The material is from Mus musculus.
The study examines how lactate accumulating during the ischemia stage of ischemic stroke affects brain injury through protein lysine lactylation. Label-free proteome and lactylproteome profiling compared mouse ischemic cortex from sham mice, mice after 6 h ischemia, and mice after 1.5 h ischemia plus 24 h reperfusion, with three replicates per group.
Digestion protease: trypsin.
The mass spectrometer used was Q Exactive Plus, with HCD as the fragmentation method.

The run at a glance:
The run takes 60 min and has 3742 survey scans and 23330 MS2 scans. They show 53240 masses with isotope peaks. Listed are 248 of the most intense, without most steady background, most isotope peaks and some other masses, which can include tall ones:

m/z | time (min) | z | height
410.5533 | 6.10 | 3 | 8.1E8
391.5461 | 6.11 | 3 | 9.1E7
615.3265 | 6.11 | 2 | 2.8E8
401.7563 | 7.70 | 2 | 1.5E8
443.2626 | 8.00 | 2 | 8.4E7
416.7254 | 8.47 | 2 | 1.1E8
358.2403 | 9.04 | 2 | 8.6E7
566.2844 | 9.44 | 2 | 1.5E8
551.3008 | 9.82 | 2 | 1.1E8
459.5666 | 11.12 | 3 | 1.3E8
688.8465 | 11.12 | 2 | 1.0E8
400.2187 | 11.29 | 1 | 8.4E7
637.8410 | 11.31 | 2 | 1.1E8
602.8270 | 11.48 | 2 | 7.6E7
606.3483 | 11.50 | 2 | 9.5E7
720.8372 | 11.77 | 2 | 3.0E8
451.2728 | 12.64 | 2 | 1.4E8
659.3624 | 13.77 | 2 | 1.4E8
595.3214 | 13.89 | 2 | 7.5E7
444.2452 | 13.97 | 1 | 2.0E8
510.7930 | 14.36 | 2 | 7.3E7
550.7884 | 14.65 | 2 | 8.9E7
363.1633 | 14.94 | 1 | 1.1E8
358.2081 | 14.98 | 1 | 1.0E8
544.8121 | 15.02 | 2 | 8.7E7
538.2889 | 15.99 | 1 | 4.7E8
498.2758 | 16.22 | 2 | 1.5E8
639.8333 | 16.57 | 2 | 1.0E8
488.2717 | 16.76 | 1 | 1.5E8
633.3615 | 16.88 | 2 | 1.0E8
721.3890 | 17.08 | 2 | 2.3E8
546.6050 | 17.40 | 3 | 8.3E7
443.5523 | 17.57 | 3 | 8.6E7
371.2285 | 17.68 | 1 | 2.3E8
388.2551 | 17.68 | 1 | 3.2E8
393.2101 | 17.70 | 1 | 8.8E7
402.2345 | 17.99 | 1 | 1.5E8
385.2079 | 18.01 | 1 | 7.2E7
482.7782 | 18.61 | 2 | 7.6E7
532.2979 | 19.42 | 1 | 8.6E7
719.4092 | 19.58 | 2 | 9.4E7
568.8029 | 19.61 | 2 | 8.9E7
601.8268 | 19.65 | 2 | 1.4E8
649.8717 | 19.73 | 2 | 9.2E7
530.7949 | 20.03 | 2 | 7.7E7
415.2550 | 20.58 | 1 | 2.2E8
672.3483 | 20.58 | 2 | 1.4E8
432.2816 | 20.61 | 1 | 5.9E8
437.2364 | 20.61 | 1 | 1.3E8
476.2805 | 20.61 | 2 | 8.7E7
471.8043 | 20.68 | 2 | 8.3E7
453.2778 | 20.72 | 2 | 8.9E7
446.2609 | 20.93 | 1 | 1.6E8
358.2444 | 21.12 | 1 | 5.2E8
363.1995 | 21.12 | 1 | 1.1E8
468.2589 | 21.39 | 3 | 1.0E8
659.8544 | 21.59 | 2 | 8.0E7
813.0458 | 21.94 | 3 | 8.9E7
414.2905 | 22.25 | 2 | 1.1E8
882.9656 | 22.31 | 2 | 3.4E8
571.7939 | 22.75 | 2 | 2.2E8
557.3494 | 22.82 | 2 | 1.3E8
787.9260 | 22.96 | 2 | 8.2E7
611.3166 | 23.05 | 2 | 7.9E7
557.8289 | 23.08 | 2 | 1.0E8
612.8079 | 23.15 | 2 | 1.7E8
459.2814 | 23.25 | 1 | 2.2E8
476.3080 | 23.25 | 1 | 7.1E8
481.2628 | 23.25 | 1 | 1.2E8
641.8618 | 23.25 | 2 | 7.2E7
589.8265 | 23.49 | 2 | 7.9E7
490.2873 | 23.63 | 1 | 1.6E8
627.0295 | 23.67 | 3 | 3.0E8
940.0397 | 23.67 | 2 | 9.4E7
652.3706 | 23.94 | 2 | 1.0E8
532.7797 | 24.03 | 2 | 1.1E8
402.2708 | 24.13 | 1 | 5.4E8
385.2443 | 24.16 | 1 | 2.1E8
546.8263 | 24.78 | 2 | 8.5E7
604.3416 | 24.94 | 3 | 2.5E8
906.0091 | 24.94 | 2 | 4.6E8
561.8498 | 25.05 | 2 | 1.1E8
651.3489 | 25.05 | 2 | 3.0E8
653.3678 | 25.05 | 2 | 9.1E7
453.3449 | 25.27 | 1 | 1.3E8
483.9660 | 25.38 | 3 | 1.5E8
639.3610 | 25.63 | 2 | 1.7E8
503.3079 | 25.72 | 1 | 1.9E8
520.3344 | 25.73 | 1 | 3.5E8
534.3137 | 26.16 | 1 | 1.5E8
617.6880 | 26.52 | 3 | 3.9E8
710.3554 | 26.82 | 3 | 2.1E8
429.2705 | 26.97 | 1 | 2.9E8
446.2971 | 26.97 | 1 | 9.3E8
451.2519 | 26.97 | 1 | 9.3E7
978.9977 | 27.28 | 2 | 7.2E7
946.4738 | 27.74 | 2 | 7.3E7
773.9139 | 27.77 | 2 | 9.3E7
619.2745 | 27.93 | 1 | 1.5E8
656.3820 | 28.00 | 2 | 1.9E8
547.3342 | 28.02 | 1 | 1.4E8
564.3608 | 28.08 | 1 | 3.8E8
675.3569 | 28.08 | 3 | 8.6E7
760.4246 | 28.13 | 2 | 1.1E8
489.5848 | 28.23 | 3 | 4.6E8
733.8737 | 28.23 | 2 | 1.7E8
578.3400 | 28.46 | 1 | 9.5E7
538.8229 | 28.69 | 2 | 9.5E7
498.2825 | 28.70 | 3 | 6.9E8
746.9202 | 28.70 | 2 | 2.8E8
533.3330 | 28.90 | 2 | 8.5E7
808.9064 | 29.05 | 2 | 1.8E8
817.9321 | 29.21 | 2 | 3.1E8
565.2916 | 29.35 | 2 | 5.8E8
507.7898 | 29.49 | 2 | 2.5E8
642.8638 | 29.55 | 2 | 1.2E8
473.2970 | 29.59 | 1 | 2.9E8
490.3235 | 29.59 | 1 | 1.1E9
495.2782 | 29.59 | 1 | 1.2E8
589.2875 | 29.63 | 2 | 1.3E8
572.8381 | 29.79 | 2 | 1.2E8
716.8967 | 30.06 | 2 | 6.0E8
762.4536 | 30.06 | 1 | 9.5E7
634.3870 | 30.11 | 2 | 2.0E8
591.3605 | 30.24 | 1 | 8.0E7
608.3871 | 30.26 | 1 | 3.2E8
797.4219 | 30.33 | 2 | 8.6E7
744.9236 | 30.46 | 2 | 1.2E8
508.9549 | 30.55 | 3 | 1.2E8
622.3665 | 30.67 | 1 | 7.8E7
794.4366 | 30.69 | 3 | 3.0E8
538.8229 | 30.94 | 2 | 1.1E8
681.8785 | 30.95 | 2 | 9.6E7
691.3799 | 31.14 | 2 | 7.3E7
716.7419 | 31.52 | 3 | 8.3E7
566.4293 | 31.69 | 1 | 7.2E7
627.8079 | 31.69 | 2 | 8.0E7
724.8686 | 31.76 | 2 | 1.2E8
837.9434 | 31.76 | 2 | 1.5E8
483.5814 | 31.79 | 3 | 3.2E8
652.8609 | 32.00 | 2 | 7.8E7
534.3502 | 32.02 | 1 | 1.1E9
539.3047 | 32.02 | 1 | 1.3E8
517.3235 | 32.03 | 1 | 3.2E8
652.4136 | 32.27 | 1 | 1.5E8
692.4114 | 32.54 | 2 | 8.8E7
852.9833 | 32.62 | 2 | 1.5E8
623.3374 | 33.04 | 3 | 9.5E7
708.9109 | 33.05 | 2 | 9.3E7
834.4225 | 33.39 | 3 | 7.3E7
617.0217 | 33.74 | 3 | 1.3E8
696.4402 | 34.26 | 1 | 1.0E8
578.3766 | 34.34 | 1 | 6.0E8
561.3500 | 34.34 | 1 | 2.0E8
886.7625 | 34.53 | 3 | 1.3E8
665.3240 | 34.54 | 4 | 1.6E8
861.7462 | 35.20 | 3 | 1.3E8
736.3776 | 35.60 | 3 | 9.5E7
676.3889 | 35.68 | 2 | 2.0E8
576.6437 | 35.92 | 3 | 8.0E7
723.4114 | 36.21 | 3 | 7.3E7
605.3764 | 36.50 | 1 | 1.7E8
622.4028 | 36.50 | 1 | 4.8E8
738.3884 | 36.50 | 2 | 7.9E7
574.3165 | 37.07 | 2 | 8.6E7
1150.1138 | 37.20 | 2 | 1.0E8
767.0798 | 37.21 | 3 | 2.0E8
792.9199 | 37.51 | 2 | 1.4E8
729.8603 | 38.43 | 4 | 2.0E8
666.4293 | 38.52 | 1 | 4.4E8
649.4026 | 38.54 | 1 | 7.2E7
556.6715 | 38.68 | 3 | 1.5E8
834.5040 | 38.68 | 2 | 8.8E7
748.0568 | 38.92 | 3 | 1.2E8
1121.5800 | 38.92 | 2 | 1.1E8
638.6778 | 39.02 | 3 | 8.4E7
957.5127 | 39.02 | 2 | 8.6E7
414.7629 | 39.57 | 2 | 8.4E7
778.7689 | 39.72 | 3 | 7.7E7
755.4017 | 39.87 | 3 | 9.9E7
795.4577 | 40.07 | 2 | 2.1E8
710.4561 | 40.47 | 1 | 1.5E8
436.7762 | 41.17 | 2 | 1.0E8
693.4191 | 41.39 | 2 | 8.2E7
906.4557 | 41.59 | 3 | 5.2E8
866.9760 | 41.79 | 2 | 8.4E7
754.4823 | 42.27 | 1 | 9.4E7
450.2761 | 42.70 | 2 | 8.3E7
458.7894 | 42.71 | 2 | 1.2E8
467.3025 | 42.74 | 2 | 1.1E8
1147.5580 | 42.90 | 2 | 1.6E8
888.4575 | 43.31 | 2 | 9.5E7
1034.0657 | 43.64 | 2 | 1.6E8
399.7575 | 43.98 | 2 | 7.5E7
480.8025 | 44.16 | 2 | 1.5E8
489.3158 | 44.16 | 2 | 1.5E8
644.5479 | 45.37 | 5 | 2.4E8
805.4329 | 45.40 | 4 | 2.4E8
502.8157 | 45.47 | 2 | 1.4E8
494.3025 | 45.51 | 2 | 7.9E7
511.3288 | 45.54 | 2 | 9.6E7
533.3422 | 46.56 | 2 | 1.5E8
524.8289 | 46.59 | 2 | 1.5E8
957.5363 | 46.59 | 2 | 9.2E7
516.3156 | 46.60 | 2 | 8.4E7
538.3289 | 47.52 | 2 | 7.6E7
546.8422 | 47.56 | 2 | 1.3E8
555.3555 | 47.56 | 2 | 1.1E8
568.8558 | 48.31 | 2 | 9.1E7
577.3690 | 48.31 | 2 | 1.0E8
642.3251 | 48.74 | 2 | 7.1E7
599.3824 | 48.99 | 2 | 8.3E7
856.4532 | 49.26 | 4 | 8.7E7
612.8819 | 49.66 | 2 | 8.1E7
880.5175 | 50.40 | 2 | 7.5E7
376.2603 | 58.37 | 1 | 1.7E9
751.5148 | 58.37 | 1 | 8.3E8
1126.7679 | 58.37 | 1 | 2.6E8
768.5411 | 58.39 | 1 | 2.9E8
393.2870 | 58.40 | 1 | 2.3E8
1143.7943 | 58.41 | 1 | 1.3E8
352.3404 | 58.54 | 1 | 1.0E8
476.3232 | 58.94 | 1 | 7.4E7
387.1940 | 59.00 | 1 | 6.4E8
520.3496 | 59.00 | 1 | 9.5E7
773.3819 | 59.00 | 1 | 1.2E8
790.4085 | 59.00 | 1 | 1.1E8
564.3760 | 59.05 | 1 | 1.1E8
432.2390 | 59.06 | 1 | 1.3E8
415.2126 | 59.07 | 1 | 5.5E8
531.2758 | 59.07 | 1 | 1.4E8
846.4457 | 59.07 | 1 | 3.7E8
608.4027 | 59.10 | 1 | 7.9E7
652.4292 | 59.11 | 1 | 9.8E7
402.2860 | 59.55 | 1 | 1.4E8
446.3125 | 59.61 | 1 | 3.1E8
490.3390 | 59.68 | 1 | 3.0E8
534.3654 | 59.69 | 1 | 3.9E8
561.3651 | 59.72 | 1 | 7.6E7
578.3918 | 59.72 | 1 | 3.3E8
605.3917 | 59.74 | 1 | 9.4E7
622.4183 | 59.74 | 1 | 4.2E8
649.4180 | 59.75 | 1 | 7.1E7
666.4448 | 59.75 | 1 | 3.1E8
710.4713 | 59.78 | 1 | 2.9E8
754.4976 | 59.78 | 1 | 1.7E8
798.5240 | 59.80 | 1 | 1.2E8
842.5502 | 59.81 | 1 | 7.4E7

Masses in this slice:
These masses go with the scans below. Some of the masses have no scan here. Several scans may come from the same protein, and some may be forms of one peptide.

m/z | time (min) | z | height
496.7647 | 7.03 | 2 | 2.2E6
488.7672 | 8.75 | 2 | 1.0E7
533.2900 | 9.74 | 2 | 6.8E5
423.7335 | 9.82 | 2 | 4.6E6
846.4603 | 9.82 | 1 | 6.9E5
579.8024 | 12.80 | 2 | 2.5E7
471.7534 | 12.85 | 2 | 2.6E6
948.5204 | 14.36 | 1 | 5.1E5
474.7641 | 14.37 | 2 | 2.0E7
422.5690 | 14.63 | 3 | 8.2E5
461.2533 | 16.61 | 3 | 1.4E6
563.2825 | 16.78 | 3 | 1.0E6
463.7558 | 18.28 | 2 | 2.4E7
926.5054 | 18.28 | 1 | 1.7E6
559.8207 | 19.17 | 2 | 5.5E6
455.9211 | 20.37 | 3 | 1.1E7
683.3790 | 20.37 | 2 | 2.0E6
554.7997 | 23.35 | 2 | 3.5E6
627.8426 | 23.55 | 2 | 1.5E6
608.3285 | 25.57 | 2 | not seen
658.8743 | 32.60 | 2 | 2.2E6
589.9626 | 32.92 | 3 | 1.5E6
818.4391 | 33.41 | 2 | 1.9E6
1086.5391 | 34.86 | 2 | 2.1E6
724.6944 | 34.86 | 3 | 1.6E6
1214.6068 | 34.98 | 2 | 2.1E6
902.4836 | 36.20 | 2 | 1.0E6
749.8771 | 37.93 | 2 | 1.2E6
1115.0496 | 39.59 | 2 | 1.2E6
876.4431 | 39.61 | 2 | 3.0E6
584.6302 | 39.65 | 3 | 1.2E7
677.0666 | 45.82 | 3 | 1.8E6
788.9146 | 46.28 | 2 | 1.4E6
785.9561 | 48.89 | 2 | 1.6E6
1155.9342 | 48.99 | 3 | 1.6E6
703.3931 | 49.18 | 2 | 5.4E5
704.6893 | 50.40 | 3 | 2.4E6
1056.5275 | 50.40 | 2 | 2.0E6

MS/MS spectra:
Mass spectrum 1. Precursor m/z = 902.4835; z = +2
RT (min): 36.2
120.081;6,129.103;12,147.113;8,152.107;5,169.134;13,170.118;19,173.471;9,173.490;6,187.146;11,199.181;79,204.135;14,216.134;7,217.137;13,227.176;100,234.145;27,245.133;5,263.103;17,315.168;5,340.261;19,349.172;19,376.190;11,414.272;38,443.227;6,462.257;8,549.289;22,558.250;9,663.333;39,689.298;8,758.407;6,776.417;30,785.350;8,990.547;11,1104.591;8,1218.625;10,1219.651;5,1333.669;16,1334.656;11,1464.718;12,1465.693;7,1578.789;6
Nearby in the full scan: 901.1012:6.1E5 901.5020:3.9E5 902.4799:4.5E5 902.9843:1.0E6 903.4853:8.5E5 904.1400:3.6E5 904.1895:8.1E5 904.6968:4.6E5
Peak labels:
227.176: b2
199.181: a2
663.333: y6
776.417: y7
234.145: y2
549.289: y5
349.172: y3
340.261: b3
1333.669: y11
217.137: LM-CO internal
129.103: y1-H2O
990.547: y8
1218.625: y10
558.250: DNNK(hib) internal
147.113: y1
1104.591: y9
462.257: y4
216.134: y2-H2O
443.227: NNK(hib) internal
758.407: y7-H2O
315.168: LNS internal
245.133: LM internal
Top candidate: ILLMDNNK(hib)LNSLDSK
Estimated confidence: fairly confident, 90%
From: Leucine-rich repeat transmembrane neuronal protein 2 (Lrrtm2, Q8BGA3)

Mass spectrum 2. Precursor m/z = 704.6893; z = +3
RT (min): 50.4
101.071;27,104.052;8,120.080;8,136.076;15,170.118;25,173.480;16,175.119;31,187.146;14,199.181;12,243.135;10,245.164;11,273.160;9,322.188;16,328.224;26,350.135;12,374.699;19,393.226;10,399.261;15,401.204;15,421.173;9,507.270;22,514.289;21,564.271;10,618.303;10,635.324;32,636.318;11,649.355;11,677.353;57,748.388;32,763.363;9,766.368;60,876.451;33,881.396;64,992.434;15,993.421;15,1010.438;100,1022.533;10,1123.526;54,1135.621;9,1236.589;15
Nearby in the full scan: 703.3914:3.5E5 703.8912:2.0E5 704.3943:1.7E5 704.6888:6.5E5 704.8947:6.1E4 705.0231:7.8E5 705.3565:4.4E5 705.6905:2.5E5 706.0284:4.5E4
Peak labels:
1010.438: y8
881.396: y7
766.368: y6
677.353: b5
1123.526: y9
876.451: b7
748.388: b6
635.324: y5
175.119: y1
101.071: imm(Q)
328.224: b2
507.270: y4
514.289: b4
374.699: b6++
322.188: y2
399.261: b3
993.421: y8-NH3
992.434: y8-H2O
401.204: K(hib)AD internal
136.076: imm(Y)
350.135: ADY internal
649.355: a5
393.226: y3
618.303: y5-NH3
243.135: LE internal
564.271: K(hib)ADY internal
421.173: ADYA internal
104.052: imm(M)
120.080: imm(F)
Top candidate: IK(hib)ADYAQLLEDMQNAFR
Estimated confidence: fairly confident, 90%
From: V-type proton ATPase catalytic subunit A (Atp6v1a, P50516)

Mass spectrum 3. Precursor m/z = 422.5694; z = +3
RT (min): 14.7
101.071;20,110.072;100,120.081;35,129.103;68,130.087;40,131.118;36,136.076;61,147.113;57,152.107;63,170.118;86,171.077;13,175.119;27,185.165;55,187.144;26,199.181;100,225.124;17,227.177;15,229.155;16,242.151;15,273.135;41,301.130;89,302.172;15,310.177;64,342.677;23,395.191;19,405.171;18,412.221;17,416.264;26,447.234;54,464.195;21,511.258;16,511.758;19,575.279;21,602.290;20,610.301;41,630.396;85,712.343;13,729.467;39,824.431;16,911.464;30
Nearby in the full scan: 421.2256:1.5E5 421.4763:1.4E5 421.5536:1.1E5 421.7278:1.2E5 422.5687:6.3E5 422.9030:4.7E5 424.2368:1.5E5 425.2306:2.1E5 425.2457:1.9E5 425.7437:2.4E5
Peak labels:
110.072: imm(H)
199.181: a2
129.103: y1-H2O
310.177: y2
136.076: imm(Y)
147.113: y1
447.234: y3
610.301: y4
130.087: y1-NH3
911.464: y6
464.195: YHY internal
101.071: imm(Q)
511.758: y7-NH3++
824.431: y5
511.258: y7-H2O++
227.177: b2
Top candidate: LLQSK(hib)YHYK
Estimated confidence: fairly confident, 90%
From: N-acylneuraminate-9-phosphatase (Nanp, Q9CPT3)

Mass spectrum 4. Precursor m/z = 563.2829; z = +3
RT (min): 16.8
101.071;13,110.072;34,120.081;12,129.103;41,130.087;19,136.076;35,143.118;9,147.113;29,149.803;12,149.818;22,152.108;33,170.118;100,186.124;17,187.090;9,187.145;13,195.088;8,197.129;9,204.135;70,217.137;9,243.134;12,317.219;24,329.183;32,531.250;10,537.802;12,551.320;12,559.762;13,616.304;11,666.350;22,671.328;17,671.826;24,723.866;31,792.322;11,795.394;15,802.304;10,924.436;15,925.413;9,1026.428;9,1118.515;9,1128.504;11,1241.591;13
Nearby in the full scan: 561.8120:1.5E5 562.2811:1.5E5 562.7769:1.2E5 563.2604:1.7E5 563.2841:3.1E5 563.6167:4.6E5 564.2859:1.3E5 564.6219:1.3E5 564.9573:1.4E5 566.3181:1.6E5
Peak labels:
204.135: y2
129.103: y1-H2O
136.076: imm(Y)
110.072: imm(H)
329.183: b2
147.113: y1
317.219: y3
671.826: y12-NH3++
666.350: y6
130.087: y1-NH3
671.328: y12-H2O++
186.124: y2-H2O
924.436: y8
795.394: y7
559.762: y10++
101.071: imm(Q)
551.320: y5
616.304: y11++
531.250: y9++
1118.515: y10
195.088: GH internal
Top candidate: NK(hib)QLGHEEDYALGK
Estimated confidence: fairly confident, 90%
From: Beta-adrenergic receptor kinase 1 (Grk2, Q99MK8)

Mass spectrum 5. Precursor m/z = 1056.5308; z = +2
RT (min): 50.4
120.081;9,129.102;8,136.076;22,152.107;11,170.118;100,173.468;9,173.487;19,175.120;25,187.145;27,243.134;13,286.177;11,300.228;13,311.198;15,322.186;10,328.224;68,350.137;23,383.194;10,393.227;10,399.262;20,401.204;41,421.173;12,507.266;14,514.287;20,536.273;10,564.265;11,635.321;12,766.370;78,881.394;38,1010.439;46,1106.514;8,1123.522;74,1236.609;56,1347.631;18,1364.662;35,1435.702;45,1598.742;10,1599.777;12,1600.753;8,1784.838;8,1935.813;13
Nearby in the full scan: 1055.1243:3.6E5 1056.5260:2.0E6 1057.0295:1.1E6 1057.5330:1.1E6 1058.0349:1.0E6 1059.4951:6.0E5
Same neutral mass as scan 2, at another charge and at about the same time. Shared peaks include that scan's y2, y3, y4, y5, y6, y7, y8 and y9.
Peak labels:
766.370: y6
1123.522: y9
328.224: b2
1236.609: y10
1010.439: y8
1435.702: y12
401.204: K(hib)AD internal
881.394: y7
1364.662: y11
175.120: y1
350.137: ADY internal
136.076: imm(Y)
514.287: b4
399.262: b3
1347.631: y11-NH3
311.198: b2-NH3
507.266: y4
243.134: LE internal
300.228: a2
635.321: y5
421.173: ADYA internal
286.177: K(hib)A internal
564.265: K(hib)ADY internal
393.227: y3
1598.742: y13
322.186: y2
120.081: imm(F)
1784.838: y15
Top candidate: IK(hib)ADYAQLLEDMQNAFR
Estimated confidence: fairly confident, 90%
From: V-type proton ATPase catalytic subunit A (Atp6v1a, P50516)

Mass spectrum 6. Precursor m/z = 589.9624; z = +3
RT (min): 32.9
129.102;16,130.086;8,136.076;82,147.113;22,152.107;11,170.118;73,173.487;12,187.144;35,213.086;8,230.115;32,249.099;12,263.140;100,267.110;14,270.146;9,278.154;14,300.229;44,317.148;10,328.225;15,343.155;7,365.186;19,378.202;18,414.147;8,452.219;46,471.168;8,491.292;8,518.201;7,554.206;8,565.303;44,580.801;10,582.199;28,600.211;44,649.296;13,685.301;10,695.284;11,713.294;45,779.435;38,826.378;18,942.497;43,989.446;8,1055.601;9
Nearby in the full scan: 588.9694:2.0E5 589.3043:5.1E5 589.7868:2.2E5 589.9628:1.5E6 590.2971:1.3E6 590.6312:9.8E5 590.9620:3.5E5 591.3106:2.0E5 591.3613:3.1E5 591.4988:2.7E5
Peak labels:
136.076: imm(Y)
452.219: y4
713.294: b6
600.211: b5
565.303: y5
300.229: K(hib)L-CO internal
942.497: y7
779.435: y6
582.199: b5-H2O
147.113: y1
365.186: y3
378.202: YK(hib) internal
826.378: b7
129.102: y1-H2O
328.225: K(hib)L internal
267.110: b2
278.154: y2
649.296: b6-CH4SO
249.099: b2-H2O
695.284: b6-H2O
685.301: a6
414.147: b3
989.446: b8
471.168: b4
130.086: y1-NH3
Top candidate: EHM(ox)GEILYK(hib)LSSMK
Estimated confidence: fairly confident, 90%
From: V-type proton ATPase catalytic subunit A (Atp6v1a, P50516)

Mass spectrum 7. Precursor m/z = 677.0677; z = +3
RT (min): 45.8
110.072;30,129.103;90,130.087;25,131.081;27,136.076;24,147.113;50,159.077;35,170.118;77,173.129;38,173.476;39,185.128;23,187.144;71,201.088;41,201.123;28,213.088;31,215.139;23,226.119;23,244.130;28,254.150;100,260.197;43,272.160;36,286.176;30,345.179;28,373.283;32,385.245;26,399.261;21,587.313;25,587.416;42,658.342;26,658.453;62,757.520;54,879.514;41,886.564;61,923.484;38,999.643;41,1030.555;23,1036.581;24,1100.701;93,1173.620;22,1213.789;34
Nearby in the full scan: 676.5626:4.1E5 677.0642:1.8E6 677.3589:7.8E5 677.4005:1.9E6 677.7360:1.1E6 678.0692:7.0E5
Peak labels:
254.150: b3-H2O
1100.701: y9
129.103: y1-H2O
187.144: y3++
658.453: y5
886.564: y7
757.520: y6
147.113: y1
260.197: y2
587.416: y4
999.643: y8
201.088: AE internal
879.514: y15++
173.129: SL-CO internal
272.160: b3
159.077: b2
1213.789: y10
373.283: y3
286.176: AK(hib) internal
244.130: DK internal
201.123: SL internal
345.179: TDK internal
131.081: a2
385.245: VAK(hib) internal
130.087: y1-NH3
215.139: IT internal
1030.555: b10
185.128: LA internal
399.261: AK(hib)L internal
Top candidate: ASLAETDKITLEVAK(hib)LIK
Estimated confidence: fairly confident, 90%
From: V-type proton ATPase catalytic subunit A (Atp6v1a, P50516)

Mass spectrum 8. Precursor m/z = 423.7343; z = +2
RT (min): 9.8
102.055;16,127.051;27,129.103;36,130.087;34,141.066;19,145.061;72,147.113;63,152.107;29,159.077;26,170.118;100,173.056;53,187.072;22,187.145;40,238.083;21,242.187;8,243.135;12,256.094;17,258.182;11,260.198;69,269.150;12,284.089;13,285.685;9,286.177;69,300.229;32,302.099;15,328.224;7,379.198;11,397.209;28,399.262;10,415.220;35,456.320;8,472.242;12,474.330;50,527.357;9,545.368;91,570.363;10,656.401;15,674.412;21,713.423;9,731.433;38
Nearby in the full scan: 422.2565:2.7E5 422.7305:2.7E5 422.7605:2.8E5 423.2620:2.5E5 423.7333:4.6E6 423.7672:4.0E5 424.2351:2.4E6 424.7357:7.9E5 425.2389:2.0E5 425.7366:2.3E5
Peak labels:
545.368: y4
145.061: a2
286.177: AK(hib) internal
260.198: y2
147.113: y1
173.056: b2
474.330: y3
731.433: y6
129.103: y1-H2O
415.220: precursor-NH3++
130.087: y1-NH3
300.229: K(hib)I-CO internal
159.077: GE-CO internal
187.072: GE internal
674.412: y5
102.055: imm(E)
656.401: y5-H2O
302.099: b3
284.089: b3-H2O
472.242: GEAK(hib) internal
258.182: AK(hib)-CO internal
399.262: AK(hib)I internal
713.423: y6-H2O
527.357: y4-H2O
456.320: y3-H2O
242.187: y2-H2O
328.224: K(hib)I internal
Top candidate: DGEAK(hib)IK
Estimated confidence: fairly confident, 90%
From: V-type proton ATPase catalytic subunit A (Atp6v1a, P50516)

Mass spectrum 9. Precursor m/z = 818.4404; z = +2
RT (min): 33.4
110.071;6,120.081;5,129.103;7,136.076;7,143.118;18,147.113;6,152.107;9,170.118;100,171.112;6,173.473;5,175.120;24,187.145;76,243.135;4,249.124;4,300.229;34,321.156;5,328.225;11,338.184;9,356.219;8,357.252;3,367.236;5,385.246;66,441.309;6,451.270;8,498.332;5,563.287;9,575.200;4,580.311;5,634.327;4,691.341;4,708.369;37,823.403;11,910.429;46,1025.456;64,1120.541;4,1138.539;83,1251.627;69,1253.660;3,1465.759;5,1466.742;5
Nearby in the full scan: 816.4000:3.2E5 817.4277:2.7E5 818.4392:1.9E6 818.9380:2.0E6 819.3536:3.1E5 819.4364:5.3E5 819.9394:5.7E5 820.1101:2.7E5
Peak labels:
1138.539: y9
1251.627: y10
385.246: b3
1025.456: y8
910.429: y7
708.369: y5
300.229: IK(hib)-CO internal
175.120: y1
143.118: a2
328.225: IK(hib) internal
823.403: y6
338.184: y2
563.287: y4-NH3
451.270: y3
136.076: imm(Y)
441.309: IK(hib)L internal
171.112: b2
498.332: b4
1465.759: y11
321.156: y2-NH3
580.311: y4
367.236: b3-H2O
1120.541: y9-H2O
243.135: EL internal
691.341: y5-NH3
357.252: a3
Top candidate: GIK(hib)LLDSDQELYR
Estimated confidence: fairly confident, 90%
From: Beta-adrenergic receptor kinase 1 (Grk2, Q99MK8)

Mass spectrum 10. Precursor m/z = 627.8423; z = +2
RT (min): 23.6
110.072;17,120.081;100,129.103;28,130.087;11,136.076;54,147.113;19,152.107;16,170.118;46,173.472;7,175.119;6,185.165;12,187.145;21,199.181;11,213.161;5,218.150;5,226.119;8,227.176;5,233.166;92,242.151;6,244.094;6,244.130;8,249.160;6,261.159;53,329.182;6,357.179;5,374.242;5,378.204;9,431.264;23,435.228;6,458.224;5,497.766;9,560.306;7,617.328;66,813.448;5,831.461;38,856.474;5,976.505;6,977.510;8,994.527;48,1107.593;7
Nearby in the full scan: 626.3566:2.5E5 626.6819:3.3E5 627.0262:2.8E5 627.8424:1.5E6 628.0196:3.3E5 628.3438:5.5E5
Peak labels:
120.081: imm(F)
233.166: a2
617.328: y6
136.076: imm(Y)
261.159: b2
994.527: b8
831.461: y7
129.103: y1-H2O
431.264: y4
147.113: y1
130.087: y1-NH3
378.204: YK(hib) internal
497.766: b8++
244.130: y2-NH3
977.510: b8-NH3
560.306: y5
435.228: YK(hib)G internal
244.094: GEG internal
357.179: GEGL internal
374.242: y3
458.224: K(hib)GEG internal
813.448: y7-H2O
Top candidate: FLYK(hib)GEGLNK
Estimated confidence: fairly confident, 90%
From: Cytohesin-1 (Cyth1, Q9QX11) (or a close relative)

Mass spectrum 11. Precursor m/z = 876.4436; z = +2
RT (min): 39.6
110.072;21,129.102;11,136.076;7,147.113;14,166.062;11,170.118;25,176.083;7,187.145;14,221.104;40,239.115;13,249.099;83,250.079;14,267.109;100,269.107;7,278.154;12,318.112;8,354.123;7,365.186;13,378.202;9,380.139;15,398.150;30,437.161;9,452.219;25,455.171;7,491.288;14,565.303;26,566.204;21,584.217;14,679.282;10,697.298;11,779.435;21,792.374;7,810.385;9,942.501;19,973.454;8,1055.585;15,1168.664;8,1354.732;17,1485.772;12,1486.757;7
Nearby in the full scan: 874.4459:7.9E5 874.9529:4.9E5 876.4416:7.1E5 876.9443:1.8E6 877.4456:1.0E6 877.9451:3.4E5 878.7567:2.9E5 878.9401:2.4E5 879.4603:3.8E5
Compared with scan 6, the neutral mass is about 15.99 Da lighter. The peaks in common include scan 6's b2, y1, y2, y3, y4, y5, y6 and y7. Shifted by that mass: that scan's b3 to 398.150, b4 to 455.171, b5 to 584.217, b6 to 697.298, b7 to 810.385.
Peak labels:
267.109: b2
249.099: b2-H2O
398.150: b3
565.303: y5
452.219: y4
779.435: y6
110.072: imm(H)
566.204: b5-H2O
942.501: y7
1354.732: y11
380.139: b3-H2O
1055.585: y8
147.113: y1
584.217: b5
491.288: LYK(hib) internal
365.186: y3
239.115: a2
1485.772: y12
278.154: y2
697.298: b6
129.102: y1-H2O
679.282: b6-H2O
810.385: b7
378.202: YK(hib) internal
437.161: b4-H2O
973.454: b8
1168.664: y9
318.112: MGE internal
455.171: b4
136.076: imm(Y)
269.107: HM internal
792.374: b7-H2O
Top candidate: EHMGEILYK(hib)LSSMK
Estimated confidence: fairly confident, 90%
From: V-type proton ATPase catalytic subunit A (Atp6v1a, P50516)

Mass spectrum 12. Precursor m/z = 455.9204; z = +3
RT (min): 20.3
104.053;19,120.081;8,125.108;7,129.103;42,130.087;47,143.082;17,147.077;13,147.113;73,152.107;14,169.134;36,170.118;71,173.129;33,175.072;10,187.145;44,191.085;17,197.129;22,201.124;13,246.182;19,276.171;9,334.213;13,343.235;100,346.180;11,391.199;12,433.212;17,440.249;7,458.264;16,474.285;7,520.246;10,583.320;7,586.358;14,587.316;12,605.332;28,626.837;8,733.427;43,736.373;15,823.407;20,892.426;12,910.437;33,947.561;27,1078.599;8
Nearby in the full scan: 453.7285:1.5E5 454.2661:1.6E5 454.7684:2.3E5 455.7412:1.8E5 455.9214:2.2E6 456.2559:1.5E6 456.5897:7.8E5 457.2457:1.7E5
Peak labels:
343.235: y3
147.113: y1
130.087: y1-NH3
733.427: y6
129.103: y1-H2O
169.134: PV-CO internal
173.129: a2
605.332: K(hib)FKD internal
947.561: y7
197.129: PV internal
104.053: imm(M)
246.182: y2
433.212: SMK(hib) internal
458.264: y4
586.358: y5
147.077: SS-CO internal
201.124: b2
391.199: FKD internal
346.180: MK(hib) internal
175.072: SS internal
520.246: SSMK(hib) internal
276.171: FK internal
1078.599: y8
120.081: imm(F)
626.837: y10++
440.249: y4-H2O
583.320: y9++
474.285: y7++
Top candidate: LSSMK(hib)FKDPVK
Estimated confidence: fairly confident, 90%
From: V-type proton ATPase catalytic subunit A (Atp6v1a, P50516)

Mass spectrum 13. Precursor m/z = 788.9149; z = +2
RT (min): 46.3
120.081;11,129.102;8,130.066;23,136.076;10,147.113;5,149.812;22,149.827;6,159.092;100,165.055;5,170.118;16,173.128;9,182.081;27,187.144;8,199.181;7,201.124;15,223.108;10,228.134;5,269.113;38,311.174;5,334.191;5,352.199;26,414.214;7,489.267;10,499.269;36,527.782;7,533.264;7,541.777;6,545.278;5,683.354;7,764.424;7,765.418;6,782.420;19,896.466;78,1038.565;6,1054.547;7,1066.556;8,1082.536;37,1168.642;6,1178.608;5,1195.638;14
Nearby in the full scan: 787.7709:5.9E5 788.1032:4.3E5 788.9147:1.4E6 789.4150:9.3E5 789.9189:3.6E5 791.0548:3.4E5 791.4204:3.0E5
Peak labels:
159.092: imm(W)
896.466: b7
269.113: y2
1082.536: b8
499.269: b3
182.081: y1
352.199: b2
782.420: b6
201.124: IS internal
1195.638: b9
120.081: imm(F)
136.076: imm(Y)
173.128: IS-CO internal
187.144: a1
533.264: b8-NH3++
414.214: NWL internal
683.354: b5
1054.547: a8
541.777: b8++
334.191: b2-H2O
1178.608: b9-NH3
Top candidate: K(hib)HFPSVNWLISY
Estimated confidence: fairly confident, 90%
From: V-type proton ATPase catalytic subunit A (Atp6v1a, P50516)

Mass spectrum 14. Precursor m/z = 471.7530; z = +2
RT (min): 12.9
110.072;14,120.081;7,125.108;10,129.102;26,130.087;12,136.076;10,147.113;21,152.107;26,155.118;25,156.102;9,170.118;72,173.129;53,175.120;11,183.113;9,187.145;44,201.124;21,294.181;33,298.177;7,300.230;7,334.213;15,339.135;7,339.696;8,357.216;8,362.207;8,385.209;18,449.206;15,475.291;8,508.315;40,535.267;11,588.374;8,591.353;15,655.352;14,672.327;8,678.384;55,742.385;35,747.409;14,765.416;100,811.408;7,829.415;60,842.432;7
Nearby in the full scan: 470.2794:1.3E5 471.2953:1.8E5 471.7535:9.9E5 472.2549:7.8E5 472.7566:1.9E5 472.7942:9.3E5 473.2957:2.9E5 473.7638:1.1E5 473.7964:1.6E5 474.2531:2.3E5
Against scan 12, the neutral mass is about 423.25 Da lighter. Recurring here: that scan's b2 and y1. Shifted by that mass: scan 12's y8 to 655.352 (y4 here).
Peak labels:
765.416: y6-CH4SO
829.415: y6
678.384: y5-CH4SO
173.129: a2
508.315: y3
742.385: y5
294.181: y2
129.102: y1-H2O
201.124: b2
147.113: y1
449.206: SM(ox)K(hib) internal
591.353: y4-CH4SO
655.352: y4
130.087: y1-NH3
183.113: b2-H2O
811.408: y6-H2O
120.081: imm(F)
Top candidate: LSSM(ox)K(hib)FK
Estimated confidence: fairly confident, 90%
From: V-type proton ATPase catalytic subunit A (Atp6v1a, P50516)

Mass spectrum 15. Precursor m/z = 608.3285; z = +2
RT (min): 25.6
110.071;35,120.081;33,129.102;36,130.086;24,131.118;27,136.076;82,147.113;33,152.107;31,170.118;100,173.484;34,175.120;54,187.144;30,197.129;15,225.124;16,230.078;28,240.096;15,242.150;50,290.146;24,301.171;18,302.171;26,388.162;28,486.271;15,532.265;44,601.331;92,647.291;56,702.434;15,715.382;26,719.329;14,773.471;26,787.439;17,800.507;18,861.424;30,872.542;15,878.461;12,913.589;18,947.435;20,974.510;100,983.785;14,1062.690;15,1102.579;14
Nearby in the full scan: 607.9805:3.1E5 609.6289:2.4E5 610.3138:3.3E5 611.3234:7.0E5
Peak labels:
974.510: y7
647.291: y5
175.120: y1
242.150: b2
532.265: y4
861.424: y6
225.124: b2-NH3
Top candidate: IQLK(hib)DWNGR
Estimated confidence: fairly confident, 90%
From: Fibrinogen gamma chain (Fgg, Q8VCM7)

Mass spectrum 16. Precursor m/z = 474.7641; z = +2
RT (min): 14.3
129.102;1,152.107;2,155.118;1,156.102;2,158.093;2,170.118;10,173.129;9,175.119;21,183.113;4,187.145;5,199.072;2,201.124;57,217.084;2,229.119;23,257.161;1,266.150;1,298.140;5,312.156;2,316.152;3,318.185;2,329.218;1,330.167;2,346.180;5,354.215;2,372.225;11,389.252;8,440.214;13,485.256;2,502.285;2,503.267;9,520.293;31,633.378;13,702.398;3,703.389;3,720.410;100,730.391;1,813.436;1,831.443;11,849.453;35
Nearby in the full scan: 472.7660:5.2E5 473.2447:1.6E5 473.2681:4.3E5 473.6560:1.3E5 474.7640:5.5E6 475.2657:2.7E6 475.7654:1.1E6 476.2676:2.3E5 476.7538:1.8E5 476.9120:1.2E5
Peak labels:
720.410: y5
201.124: a2
849.453: y6
520.293: y3
229.119: b2
175.119: y1
633.378: y4
372.225: y2-NH3
831.443: y6-H2O
503.267: y3-NH3
389.252: y2
346.180: MK(hib) internal
298.140: b3-H2O
316.152: b3
702.398: y5-H2O
703.389: y5-NH3
158.093: y1-NH3
312.156: ESI-H2O internal
502.285: y3-H2O
318.185: MK(hib)-CO internal
199.072: ES-H2O internal
217.084: ES internal
330.167: ESI internal
Top candidate: VESIMK(hib)R
Estimated confidence: fairly confident, 90%
From: V-type proton ATPase catalytic subunit A (Atp6v1a, P50516)

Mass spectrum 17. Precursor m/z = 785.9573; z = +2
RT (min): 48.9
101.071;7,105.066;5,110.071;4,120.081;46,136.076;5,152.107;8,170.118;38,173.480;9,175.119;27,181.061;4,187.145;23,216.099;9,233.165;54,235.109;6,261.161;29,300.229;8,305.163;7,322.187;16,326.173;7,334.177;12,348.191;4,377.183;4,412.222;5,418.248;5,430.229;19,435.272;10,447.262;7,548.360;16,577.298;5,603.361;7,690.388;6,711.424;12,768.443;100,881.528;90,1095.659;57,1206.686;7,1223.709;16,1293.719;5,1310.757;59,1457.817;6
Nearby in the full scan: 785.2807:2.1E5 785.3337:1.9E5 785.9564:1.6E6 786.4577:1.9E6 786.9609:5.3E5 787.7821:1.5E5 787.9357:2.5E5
Peak labels:
768.443: y6
881.528: y7
1310.757: y10
1095.659: y8
233.165: a2
120.081: imm(F)
261.161: b2
175.119: y1
430.229: SQK(hib) internal
1223.709: y9
548.360: y4
322.187: y2
334.177: LGY internal
711.424: y5
435.272: y3
216.099: SQ internal
101.071: imm(Q)
1206.686: y9-NH3
447.262: LGYL internal
305.163: y2-NH3
1457.817: y11
235.109: FS internal
690.388: b5
577.298: FSQK(hib) internal
418.248: y3-NH3
136.076: imm(Y)
412.222: SQK(hib)-H2O internal
1293.719: y10-NH3
348.191: b3
Top candidate: IFSQK(hib)LGYLLFR
Estimated confidence: fairly confident, 90%
From: Beta-adrenergic receptor kinase 1 (Grk2, Q99MK8)

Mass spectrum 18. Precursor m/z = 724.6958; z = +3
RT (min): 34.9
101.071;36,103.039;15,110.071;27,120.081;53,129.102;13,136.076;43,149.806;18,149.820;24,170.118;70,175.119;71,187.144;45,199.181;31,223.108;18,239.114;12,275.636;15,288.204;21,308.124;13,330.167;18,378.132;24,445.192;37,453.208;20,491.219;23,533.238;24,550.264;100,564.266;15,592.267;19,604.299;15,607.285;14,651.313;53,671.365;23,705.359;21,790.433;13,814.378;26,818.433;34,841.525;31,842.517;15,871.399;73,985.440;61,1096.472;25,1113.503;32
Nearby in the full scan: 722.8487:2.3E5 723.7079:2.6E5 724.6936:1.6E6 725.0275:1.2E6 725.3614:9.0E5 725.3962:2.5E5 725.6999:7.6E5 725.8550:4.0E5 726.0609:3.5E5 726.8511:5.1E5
Peak labels:
550.264: y4
871.399: y7
175.119: y1
985.440: y8
120.081: imm(F)
651.313: y5
136.076: imm(Y)
445.192: K(hib)DD internal
101.071: imm(Q)
818.433: b6
1113.503: y9
199.181: a2
814.378: y6
1096.472: y9-NH3
533.238: y4-NH3
378.132: DDF internal
491.219: DDFL internal
671.365: b5
453.208: y3
592.267: K(hib)DDF internal
330.167: K(hib)D internal
275.636: y4++
Top candidate: LIK(hib)DDFLQQNGYTPYDR
Estimated confidence: fairly confident, 90%
From: V-type proton ATPase catalytic subunit A (Atp6v1a, P50516)

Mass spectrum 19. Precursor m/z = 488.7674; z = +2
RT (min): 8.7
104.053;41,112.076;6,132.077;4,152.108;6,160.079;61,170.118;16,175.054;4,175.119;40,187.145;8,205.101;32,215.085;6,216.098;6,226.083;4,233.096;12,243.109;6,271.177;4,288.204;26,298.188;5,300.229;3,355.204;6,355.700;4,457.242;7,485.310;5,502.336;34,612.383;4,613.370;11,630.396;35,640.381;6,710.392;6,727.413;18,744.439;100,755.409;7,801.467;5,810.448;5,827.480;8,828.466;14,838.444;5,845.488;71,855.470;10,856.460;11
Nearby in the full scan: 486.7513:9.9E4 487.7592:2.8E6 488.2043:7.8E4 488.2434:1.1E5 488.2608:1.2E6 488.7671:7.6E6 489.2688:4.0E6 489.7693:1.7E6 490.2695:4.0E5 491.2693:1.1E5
Peak labels:
744.439: y5
845.488: y6
104.053: imm(M)
175.119: y1
630.396: y4
502.336: y3
205.101: a2
288.204: y2
727.413: y5-NH3
828.466: y6-NH3
233.096: b2
613.370: y4-NH3
827.480: y6-H2O
457.242: NQK(hib) internal
215.085: b2-H2O
243.109: NQ internal
216.098: TN internal
485.310: y3-NH3
612.383: y4-H2O
271.177: y2-NH3
Top candidate: MTNQK(hib)IR
Estimated confidence: fairly confident, 90%
From: Renin receptor (Atp6ap2, Q9CYN9)

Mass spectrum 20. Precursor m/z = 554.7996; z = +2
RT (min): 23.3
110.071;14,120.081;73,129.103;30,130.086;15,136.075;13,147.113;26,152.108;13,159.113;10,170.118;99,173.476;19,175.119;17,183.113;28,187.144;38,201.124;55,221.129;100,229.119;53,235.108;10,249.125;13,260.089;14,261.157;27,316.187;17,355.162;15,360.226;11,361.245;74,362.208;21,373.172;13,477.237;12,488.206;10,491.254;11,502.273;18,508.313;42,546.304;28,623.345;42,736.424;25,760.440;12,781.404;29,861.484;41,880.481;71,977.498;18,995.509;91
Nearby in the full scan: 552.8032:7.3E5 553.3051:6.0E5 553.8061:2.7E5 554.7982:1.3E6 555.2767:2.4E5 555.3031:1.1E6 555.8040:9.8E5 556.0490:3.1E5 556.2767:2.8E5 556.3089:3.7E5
Peak labels:
995.509: y8
361.245: y2
120.081: imm(F)
880.481: y7
201.124: a2
229.119: b2
623.345: y4
508.313: y3
129.103: y1-H2O
147.113: y1
736.424: y5
362.208: FK(hib) internal
977.498: y8-H2O
130.086: y1-NH3
355.162: b4-H2O
260.089: DGS internal
373.172: b4
477.237: DFK(hib) internal
Top candidate: IDGSLDFK(hib)K
Estimated confidence: fairly confident, 90%
From: Fibrinogen gamma chain (Fgg, Q8VCM7)

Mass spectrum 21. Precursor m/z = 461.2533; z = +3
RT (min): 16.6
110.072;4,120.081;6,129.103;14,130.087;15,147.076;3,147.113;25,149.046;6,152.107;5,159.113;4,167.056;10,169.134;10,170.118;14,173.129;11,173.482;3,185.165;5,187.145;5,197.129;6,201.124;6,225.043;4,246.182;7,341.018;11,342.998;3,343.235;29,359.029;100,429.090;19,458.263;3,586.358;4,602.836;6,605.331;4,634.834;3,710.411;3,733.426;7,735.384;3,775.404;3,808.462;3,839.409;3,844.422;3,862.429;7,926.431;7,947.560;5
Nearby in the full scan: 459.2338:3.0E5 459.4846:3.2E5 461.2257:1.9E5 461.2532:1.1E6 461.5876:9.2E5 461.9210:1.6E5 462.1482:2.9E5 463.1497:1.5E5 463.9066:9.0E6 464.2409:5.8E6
Compared with scan 12, this peptide measures about 16.00 Da heavier. The peaks in common include scan 12's b2, y1, y2, y3, y4, y5, y6 and y7. Shifted by that mass, divided by the ion's charge: that scan's y10++ to 634.834.
Peak labels:
343.235: y3
147.113: y1
130.087: y1-NH3
129.103: y1-H2O
173.129: a2
733.426: y6
246.182: y2
201.124: b2
120.081: imm(F)
602.836: y10-CH4SO++
947.560: y7
605.331: K(hib)FKD internal
586.358: y5
458.263: y4
634.834: y10++
Top candidate: LSSM(ox)K(hib)FKDPVK
Estimated confidence: fairly confident, 90%
From: V-type proton ATPase catalytic subunit A (Atp6v1a, P50516)

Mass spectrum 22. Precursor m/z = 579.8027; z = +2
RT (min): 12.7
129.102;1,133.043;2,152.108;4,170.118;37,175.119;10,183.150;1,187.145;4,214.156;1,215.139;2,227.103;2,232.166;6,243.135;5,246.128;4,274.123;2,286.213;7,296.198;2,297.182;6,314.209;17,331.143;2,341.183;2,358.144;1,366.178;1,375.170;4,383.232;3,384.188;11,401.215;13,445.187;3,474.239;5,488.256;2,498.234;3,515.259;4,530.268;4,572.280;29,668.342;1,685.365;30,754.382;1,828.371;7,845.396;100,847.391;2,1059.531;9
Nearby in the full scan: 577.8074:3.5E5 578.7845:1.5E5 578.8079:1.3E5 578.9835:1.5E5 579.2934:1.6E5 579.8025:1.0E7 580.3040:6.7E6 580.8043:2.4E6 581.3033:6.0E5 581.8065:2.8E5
Peak labels:
845.396: y7
685.365: y6
572.280: y5
314.209: b2
401.215: y3
384.188: y3-NH3
175.119: y1
1059.531: y8
286.213: a2
828.371: y7-NH3
297.182: b2-NH3
474.239: b3
246.128: C(cam)L-CO internal
375.170: K(hib)C(cam) internal
530.268: y8++
515.259: y4
498.234: y4-NH3
445.187: C(cam)LGN internal
227.103: PE internal
274.123: C(cam)L internal
331.143: C(cam)LG internal
133.043: imm(C(cam))
488.256: K(hib)C(cam)L internal
296.198: b2-H2O
668.342: y6-NH3
Top candidate: VK(hib)C(cam)LGNPER
Estimated confidence: fairly confident, 90%
From: V-type proton ATPase catalytic subunit A (Atp6v1a, P50516)

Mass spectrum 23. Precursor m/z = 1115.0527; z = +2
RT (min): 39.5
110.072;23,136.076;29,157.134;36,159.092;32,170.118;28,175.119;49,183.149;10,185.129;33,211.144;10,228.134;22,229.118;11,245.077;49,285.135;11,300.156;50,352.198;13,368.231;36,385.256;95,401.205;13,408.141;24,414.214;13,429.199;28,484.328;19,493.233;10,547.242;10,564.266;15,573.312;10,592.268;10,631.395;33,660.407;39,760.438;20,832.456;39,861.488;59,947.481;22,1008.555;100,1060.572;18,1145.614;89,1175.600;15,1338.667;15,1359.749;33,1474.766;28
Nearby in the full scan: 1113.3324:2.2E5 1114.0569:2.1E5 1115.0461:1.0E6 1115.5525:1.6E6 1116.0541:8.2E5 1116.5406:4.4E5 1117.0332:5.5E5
Peak labels:
1008.555: y8
385.256: y3
1145.614: y9
861.488: y7
300.156: b3
245.077: DE internal
175.119: y1
157.134: a2
368.231: y3-NH3
1359.749: y10
631.395: y5
185.129: b2
136.076: imm(Y)
429.199: b4
1474.766: y11
408.141: DEY internal
110.072: imm(H)
760.438: y6
484.328: y4
564.266: a5
401.205: a4
352.198: K(hib)H internal
285.135: HF internal
229.118: LD internal
493.233: YDK(hib) internal
211.144: PL internal
183.149: PL-CO internal
592.268: b5
573.312: y9++
Top candidate: ALDEYYDK(hib)HFTEFVPLR
Estimated confidence: fairly confident, 90%
From: V-type proton ATPase catalytic subunit A (Atp6v1a, P50516)

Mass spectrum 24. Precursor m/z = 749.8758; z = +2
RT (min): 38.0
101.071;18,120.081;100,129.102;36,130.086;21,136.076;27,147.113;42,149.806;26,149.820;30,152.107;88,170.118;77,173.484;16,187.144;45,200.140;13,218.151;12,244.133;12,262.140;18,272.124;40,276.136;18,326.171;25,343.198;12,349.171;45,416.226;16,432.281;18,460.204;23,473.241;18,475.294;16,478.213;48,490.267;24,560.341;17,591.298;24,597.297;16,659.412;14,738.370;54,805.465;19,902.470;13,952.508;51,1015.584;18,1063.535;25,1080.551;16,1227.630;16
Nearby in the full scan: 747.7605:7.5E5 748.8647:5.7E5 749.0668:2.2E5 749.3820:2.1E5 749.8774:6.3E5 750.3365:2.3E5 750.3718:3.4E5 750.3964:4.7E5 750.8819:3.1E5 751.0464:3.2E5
Peak labels:
120.081: imm(F)
738.370: y6
952.508: y7
478.213: y4
349.171: y3
147.113: y1
272.124: b3
129.102: y1-H2O
1063.535: y8-NH3
591.298: y5
490.267: FQK(hib) internal
460.204: y4-H2O
130.086: y1-NH3
276.136: FQ internal
101.071: imm(Q)
262.140: y2
1080.551: y8
1227.630: y9
475.294: K(hib)FI internal
343.198: QK(hib) internal
244.133: a3
Top candidate: GDVFQK(hib)FIESDK
Estimated confidence: fairly confident, 90%
From: Beta-adrenergic receptor kinase 1 (Grk2, Q99MK8)

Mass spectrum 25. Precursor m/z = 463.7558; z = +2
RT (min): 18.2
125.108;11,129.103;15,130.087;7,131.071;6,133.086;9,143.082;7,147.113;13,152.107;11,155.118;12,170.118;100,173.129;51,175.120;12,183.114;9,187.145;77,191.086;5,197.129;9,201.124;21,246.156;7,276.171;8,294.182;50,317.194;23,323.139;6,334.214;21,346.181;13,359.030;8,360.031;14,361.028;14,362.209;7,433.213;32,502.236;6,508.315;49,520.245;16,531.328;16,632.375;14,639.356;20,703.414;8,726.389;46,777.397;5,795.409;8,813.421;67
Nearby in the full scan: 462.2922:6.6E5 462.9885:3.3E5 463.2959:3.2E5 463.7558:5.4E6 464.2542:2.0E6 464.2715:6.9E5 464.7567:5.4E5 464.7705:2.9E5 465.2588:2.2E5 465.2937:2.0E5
Against scan 14, the neutral mass is about 15.99 Da lighter. The peaks in common include that scan's b2, y1, y2 and y3. Moved by the same mass: scan 14's y4 to 639.356, y5 to 726.389, y6 to 813.421.
Peak labels:
813.421: y6
173.129: a2
294.182: y2
508.315: y3
726.389: y5
433.213: SMK(hib) internal
201.124: b2
334.214: K(hib)F-CO internal
639.356: y4
520.245: SSMK(hib) internal
129.103: y1-H2O
147.113: y1
346.181: MK(hib) internal
183.114: b2-H2O
795.409: y6-H2O
276.171: y2-H2O
130.087: y1-NH3
362.209: K(hib)F internal
Top candidate: LSSMK(hib)FK
Estimated confidence: fairly confident, 90%
From: V-type proton ATPase catalytic subunit A (Atp6v1a, P50516)

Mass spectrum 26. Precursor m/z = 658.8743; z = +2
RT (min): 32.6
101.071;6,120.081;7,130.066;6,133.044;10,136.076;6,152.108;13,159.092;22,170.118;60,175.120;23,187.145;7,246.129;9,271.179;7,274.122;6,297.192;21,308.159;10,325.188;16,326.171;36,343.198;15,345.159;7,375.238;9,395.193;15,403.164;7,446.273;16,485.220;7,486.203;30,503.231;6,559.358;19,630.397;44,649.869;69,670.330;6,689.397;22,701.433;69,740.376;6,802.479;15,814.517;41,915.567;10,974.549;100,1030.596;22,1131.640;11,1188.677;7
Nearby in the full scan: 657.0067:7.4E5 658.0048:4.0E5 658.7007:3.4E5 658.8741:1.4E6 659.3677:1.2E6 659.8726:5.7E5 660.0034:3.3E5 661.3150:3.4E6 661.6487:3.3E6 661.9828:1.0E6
Peak labels:
974.549: y9
701.433: y7
649.869: precursor-H2O++
630.397: y6
814.517: y8
326.171: b2-NH3
486.203: b3-NH3
175.120: y1
559.358: y5
325.188: b2-H2O
446.273: y4
343.198: b2
133.044: imm(C(cam))
375.238: y3
246.129: C(cam)L-CO internal
271.179: y2-NH3
345.159: C(cam)LA internal
1188.677: y10
485.220: b3-H2O
503.231: b3
101.071: a1
670.330: b5-NH3
274.122: C(cam)L internal
740.376: b6-H2O
Top candidate: QK(hib)C(cam)LAALASLR
Estimated confidence: fairly confident, 90%
From: Interleukin enhancer-binding factor 3 (Ilf3, Q9Z1X4)

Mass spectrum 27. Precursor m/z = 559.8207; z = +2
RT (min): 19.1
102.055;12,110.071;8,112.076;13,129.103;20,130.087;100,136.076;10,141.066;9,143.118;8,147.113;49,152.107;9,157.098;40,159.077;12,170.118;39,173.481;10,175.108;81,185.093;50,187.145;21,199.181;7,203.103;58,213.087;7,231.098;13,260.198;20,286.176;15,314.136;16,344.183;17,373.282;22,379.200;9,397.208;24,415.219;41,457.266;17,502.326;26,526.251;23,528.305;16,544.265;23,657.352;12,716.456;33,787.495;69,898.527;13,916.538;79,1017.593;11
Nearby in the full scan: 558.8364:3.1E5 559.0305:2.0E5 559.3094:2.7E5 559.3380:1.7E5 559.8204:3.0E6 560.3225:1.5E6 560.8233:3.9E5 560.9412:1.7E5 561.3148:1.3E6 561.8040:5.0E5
Peak labels:
130.087: y1-NH3
175.108: a2
916.538: y7
787.495: y6
203.103: b2
185.093: b2-H2O
147.113: y1
415.219: EAK(hib) internal
716.456: y5
502.326: y4
397.208: EAK(hib)-H2O internal
544.265: EAK(hib)E internal
373.282: y3
260.198: y2
129.103: y1-H2O
457.266: K(hib)EL internal
344.183: K(hib)E internal
314.136: b3-H2O
528.305: AK(hib)EL internal
286.176: AK(hib) internal
898.527: y7-H2O
231.098: TE internal
102.055: imm(E)
1017.593: y8
213.087: TE-H2O internal
Top candidate: TTEAK(hib)ELIK
Estimated confidence: fairly confident, 90%
From: Fibrinogen gamma chain (Fgg, Q8VCM7)

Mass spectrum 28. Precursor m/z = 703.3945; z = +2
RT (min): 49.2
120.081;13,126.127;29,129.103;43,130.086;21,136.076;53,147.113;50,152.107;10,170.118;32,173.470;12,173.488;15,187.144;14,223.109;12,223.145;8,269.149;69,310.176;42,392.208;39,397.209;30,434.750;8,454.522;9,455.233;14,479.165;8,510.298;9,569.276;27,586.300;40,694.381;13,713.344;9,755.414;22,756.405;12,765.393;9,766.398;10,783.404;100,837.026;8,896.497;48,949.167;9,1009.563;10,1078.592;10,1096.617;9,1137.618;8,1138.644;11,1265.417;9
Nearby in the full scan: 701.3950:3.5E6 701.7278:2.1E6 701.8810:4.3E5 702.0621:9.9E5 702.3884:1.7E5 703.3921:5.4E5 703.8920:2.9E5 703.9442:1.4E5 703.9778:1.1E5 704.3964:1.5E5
Peak labels:
136.076: imm(Y)
147.113: y1
896.497: b7
129.103: y1-H2O
310.176: y2
397.209: y3
130.086: y1-NH3
120.081: imm(F)
694.381: precursor-H2O++
1009.563: b8
1078.592: b9-H2O
510.298: y4
1096.617: b9
Top candidate: FKGIK(lac)SYISYK
Estimated confidence: doubtful, 25%
Competing matches: FK(lac)GIKSYISYK (doubtful, 15%)
From: Sorting nexin-33 (Snx33, Q4VAA7), if the peptide is right

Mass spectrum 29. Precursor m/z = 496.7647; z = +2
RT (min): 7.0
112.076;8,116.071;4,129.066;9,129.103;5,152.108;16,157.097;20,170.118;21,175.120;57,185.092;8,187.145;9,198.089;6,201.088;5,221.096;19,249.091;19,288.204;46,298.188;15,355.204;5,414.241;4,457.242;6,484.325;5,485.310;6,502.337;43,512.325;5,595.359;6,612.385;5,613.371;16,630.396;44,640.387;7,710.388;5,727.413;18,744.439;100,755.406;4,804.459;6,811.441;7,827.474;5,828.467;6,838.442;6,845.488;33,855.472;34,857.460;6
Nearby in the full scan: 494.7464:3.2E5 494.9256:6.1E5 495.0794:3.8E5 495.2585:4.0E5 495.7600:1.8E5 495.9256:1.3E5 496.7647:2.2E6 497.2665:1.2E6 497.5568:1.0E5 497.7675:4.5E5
Compared with scan 19, the neutral mass is about 15.99 Da heavier. The peaks in common include scan 19's y1, y2, y3, y4, y5 and y6. Moved by the same mass: scan 19's b2 to 249.091.
Peak labels:
744.439: y5
175.120: y1
288.204: y2
630.396: y4
502.337: y3
845.488: y6
249.091: b2
221.096: a2
727.413: y5-NH3
613.371: y4-NH3
185.092: b2-CH4SO
828.467: y6-NH3
457.242: NQK(hib) internal
485.310: y3-NH3
612.385: y4-H2O
827.474: y6-H2O
484.325: y3-H2O
414.241: y6-H2O++
Top candidate: M(ox)TNQK(hib)IR
Estimated confidence: fairly confident, 90%
From: Renin receptor (Atp6ap2, Q9CYN9)

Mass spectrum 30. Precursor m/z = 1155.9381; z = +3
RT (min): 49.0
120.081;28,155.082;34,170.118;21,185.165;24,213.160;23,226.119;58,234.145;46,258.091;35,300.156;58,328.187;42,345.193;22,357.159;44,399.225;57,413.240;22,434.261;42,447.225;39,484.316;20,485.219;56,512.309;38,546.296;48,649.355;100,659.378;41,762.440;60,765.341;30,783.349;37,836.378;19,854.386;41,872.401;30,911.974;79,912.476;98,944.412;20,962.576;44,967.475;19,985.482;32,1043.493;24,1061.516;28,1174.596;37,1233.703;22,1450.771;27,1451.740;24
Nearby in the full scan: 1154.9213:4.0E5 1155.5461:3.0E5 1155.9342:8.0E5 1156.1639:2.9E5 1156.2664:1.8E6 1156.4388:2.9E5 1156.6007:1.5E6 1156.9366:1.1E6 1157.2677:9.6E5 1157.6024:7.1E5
Peak labels:
649.355: y6
912.476: y17++ isotope
911.974: y17++
762.440: y7
300.156: LDA internal
226.119: PGA internal
399.225: b4
485.219: PC(cam)VQ internal
234.145: y2
357.159: PC(cam)V internal
434.261: y4
328.187: b3
659.378: b6
447.225: DALF internal
512.309: b5
258.091: PC(cam) internal
155.082: PG internal
120.081: imm(F)
1450.771: y13
185.165: a2
213.160: b2
1233.703: y11
413.240: LDAL internal
484.316: a5
Top candidate: VLDALFPC(cam)VQGGTTAIPGAFGC(cam)GK(hib)TVISQSLSK
Estimated confidence: doubtful, 35%
From: V-type proton ATPase catalytic subunit A (Atp6v1a, P50516), if the peptide is right

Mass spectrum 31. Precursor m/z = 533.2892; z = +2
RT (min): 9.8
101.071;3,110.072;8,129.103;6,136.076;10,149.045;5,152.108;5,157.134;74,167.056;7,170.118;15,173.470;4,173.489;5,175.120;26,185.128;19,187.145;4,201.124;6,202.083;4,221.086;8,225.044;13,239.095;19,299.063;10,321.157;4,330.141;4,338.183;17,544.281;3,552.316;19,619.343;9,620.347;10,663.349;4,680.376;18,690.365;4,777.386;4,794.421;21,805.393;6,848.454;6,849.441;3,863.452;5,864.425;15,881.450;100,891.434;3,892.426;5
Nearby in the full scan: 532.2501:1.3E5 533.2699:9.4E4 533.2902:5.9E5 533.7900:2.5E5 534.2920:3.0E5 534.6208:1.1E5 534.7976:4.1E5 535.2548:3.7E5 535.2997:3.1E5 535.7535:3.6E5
Peak labels:
881.450: y6
157.134: a2
175.120: y1
794.421: y5
185.128: b2
552.316: y3
680.376: y4
338.183: y2
864.425: y6-NH3
136.076: imm(Y)
201.124: LS internal
777.386: y5-NH3
202.083: SN internal
663.349: y4-NH3
321.157: y2-NH3
330.141: SNQ internal
101.071: imm(Q)
Top candidate: ALSNQK(hib)YR
Estimated confidence: fairly confident, 90%
From: Exosome RNA helicase MTR4 (Mtrex, Q9CZU3)

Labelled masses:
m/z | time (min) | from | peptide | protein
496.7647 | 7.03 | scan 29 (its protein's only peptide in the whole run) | M(ox)TNQK(hib)IR | Atp6ap2 (rests on one peptide)
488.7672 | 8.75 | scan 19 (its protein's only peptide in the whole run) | MTNQK(hib)IR | Atp6ap2 (rests on one peptide)
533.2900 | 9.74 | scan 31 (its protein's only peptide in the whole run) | ALSNQK(hib)YR | Mtrex (rests on one peptide)
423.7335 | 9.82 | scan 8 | DGEAK(hib)IK | Atp6v1a
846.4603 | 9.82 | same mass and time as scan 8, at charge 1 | DGEAK(hib)IK | Atp6v1a
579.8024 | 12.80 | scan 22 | VK(hib)C(cam)LGNPER | Atp6v1a
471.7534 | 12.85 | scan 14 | LSSM(ox)K(hib)FK | Atp6v1a
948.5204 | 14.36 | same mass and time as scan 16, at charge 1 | VESIMK(hib)R | Atp6v1a
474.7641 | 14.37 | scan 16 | VESIMK(hib)R | Atp6v1a
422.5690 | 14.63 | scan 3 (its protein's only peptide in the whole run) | LLQSK(hib)YHYK | Nanp (rests on one peptide)
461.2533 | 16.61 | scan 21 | LSSM(ox)K(hib)FKDPVK | Atp6v1a
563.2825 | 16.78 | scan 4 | NK(hib)QLGHEEDYALGK | Grk2
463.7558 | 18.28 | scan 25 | LSSMK(hib)FK | Atp6v1a
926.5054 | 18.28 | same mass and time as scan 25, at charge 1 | LSSMK(hib)FK | Atp6v1a
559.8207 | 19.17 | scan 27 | TTEAK(hib)ELIK | Fgg
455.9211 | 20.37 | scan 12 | LSSMK(hib)FKDPVK | Atp6v1a
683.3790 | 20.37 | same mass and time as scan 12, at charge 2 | LSSMK(hib)FKDPVK | Atp6v1a
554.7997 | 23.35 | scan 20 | IDGSLDFK(hib)K | Fgg
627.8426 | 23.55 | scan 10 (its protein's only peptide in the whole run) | FLYK(hib)GEGLNK | Cyth1 (or a close relative) (rests on one peptide)
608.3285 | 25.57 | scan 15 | IQLK(hib)DWNGR | Fgg
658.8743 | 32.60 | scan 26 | QK(hib)C(cam)LAALASLR | Ilf3
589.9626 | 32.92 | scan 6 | EHM(ox)GEILYK(hib)LSSMK | Atp6v1a
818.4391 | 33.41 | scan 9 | GIK(hib)LLDSDQELYR | Grk2
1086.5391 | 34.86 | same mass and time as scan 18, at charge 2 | LIK(hib)DDFLQQNGYTPYDR | Atp6v1a
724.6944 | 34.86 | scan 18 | LIK(hib)DDFLQQNGYTPYDR | Atp6v1a
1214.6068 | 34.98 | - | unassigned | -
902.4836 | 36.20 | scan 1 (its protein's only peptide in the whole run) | ILLMDNNK(hib)LNSLDSK | Lrrtm2 (rests on one peptide)
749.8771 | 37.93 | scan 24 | GDVFQK(hib)FIESDK | Grk2
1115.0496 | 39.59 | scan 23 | ALDEYYDK(hib)HFTEFVPLR | Atp6v1a
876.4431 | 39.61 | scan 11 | EHMGEILYK(hib)LSSMK | Atp6v1a
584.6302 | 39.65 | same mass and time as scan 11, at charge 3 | EHMGEILYK(hib)LSSMK | Atp6v1a
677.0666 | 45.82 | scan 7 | ASLAETDKITLEVAK(hib)LIK | Atp6v1a
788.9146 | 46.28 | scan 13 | K(hib)HFPSVNWLISY | Atp6v1a
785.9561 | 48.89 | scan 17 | IFSQK(hib)LGYLLFR | Grk2
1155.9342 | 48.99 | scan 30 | VLDALFPC(cam)VQGGTTAIPGAFGC(cam)GK(hib)TVISQSLSK (only a guess) | Atp6v1a, if the peptide is right
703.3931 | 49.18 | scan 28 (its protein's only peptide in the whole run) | FKGIK(lac)SYISYK (only a guess) | Snx33, if the peptide is right (rests on one peptide)
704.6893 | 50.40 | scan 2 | IK(hib)ADYAQLLEDMQNAFR | Atp6v1a
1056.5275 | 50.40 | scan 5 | IK(hib)ADYAQLLEDMQNAFR | Atp6v1a

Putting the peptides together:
- Scans 2, 5, 6, 7, 8, 11, 12, 13, 14, 16, 18, 21, 22, 23 and 25: 11 peptides of V-type proton ATPase catalytic subunit A (Atp6v1a, P50516). These scans cover residues 302-308, 392-400, 443-454, 460-476, 499-530 and 572-613 of its 617 residues. Scan 30 may belong here too.
- Scans 4, 9, 17 and 24: 4 peptides of Beta-adrenergic receptor kinase 1 (Grk2, Q99MK8). These scans cover residues 58-69, 159-170, 495-507 and 544-557 of its 689 residues.
- Scans 15, 20 and 27: 3 peptides of Fibrinogen gamma chain (Fgg, Q8VCM7). These scans cover residues 79-87, 223-231 and 273-281 of its 436 residues.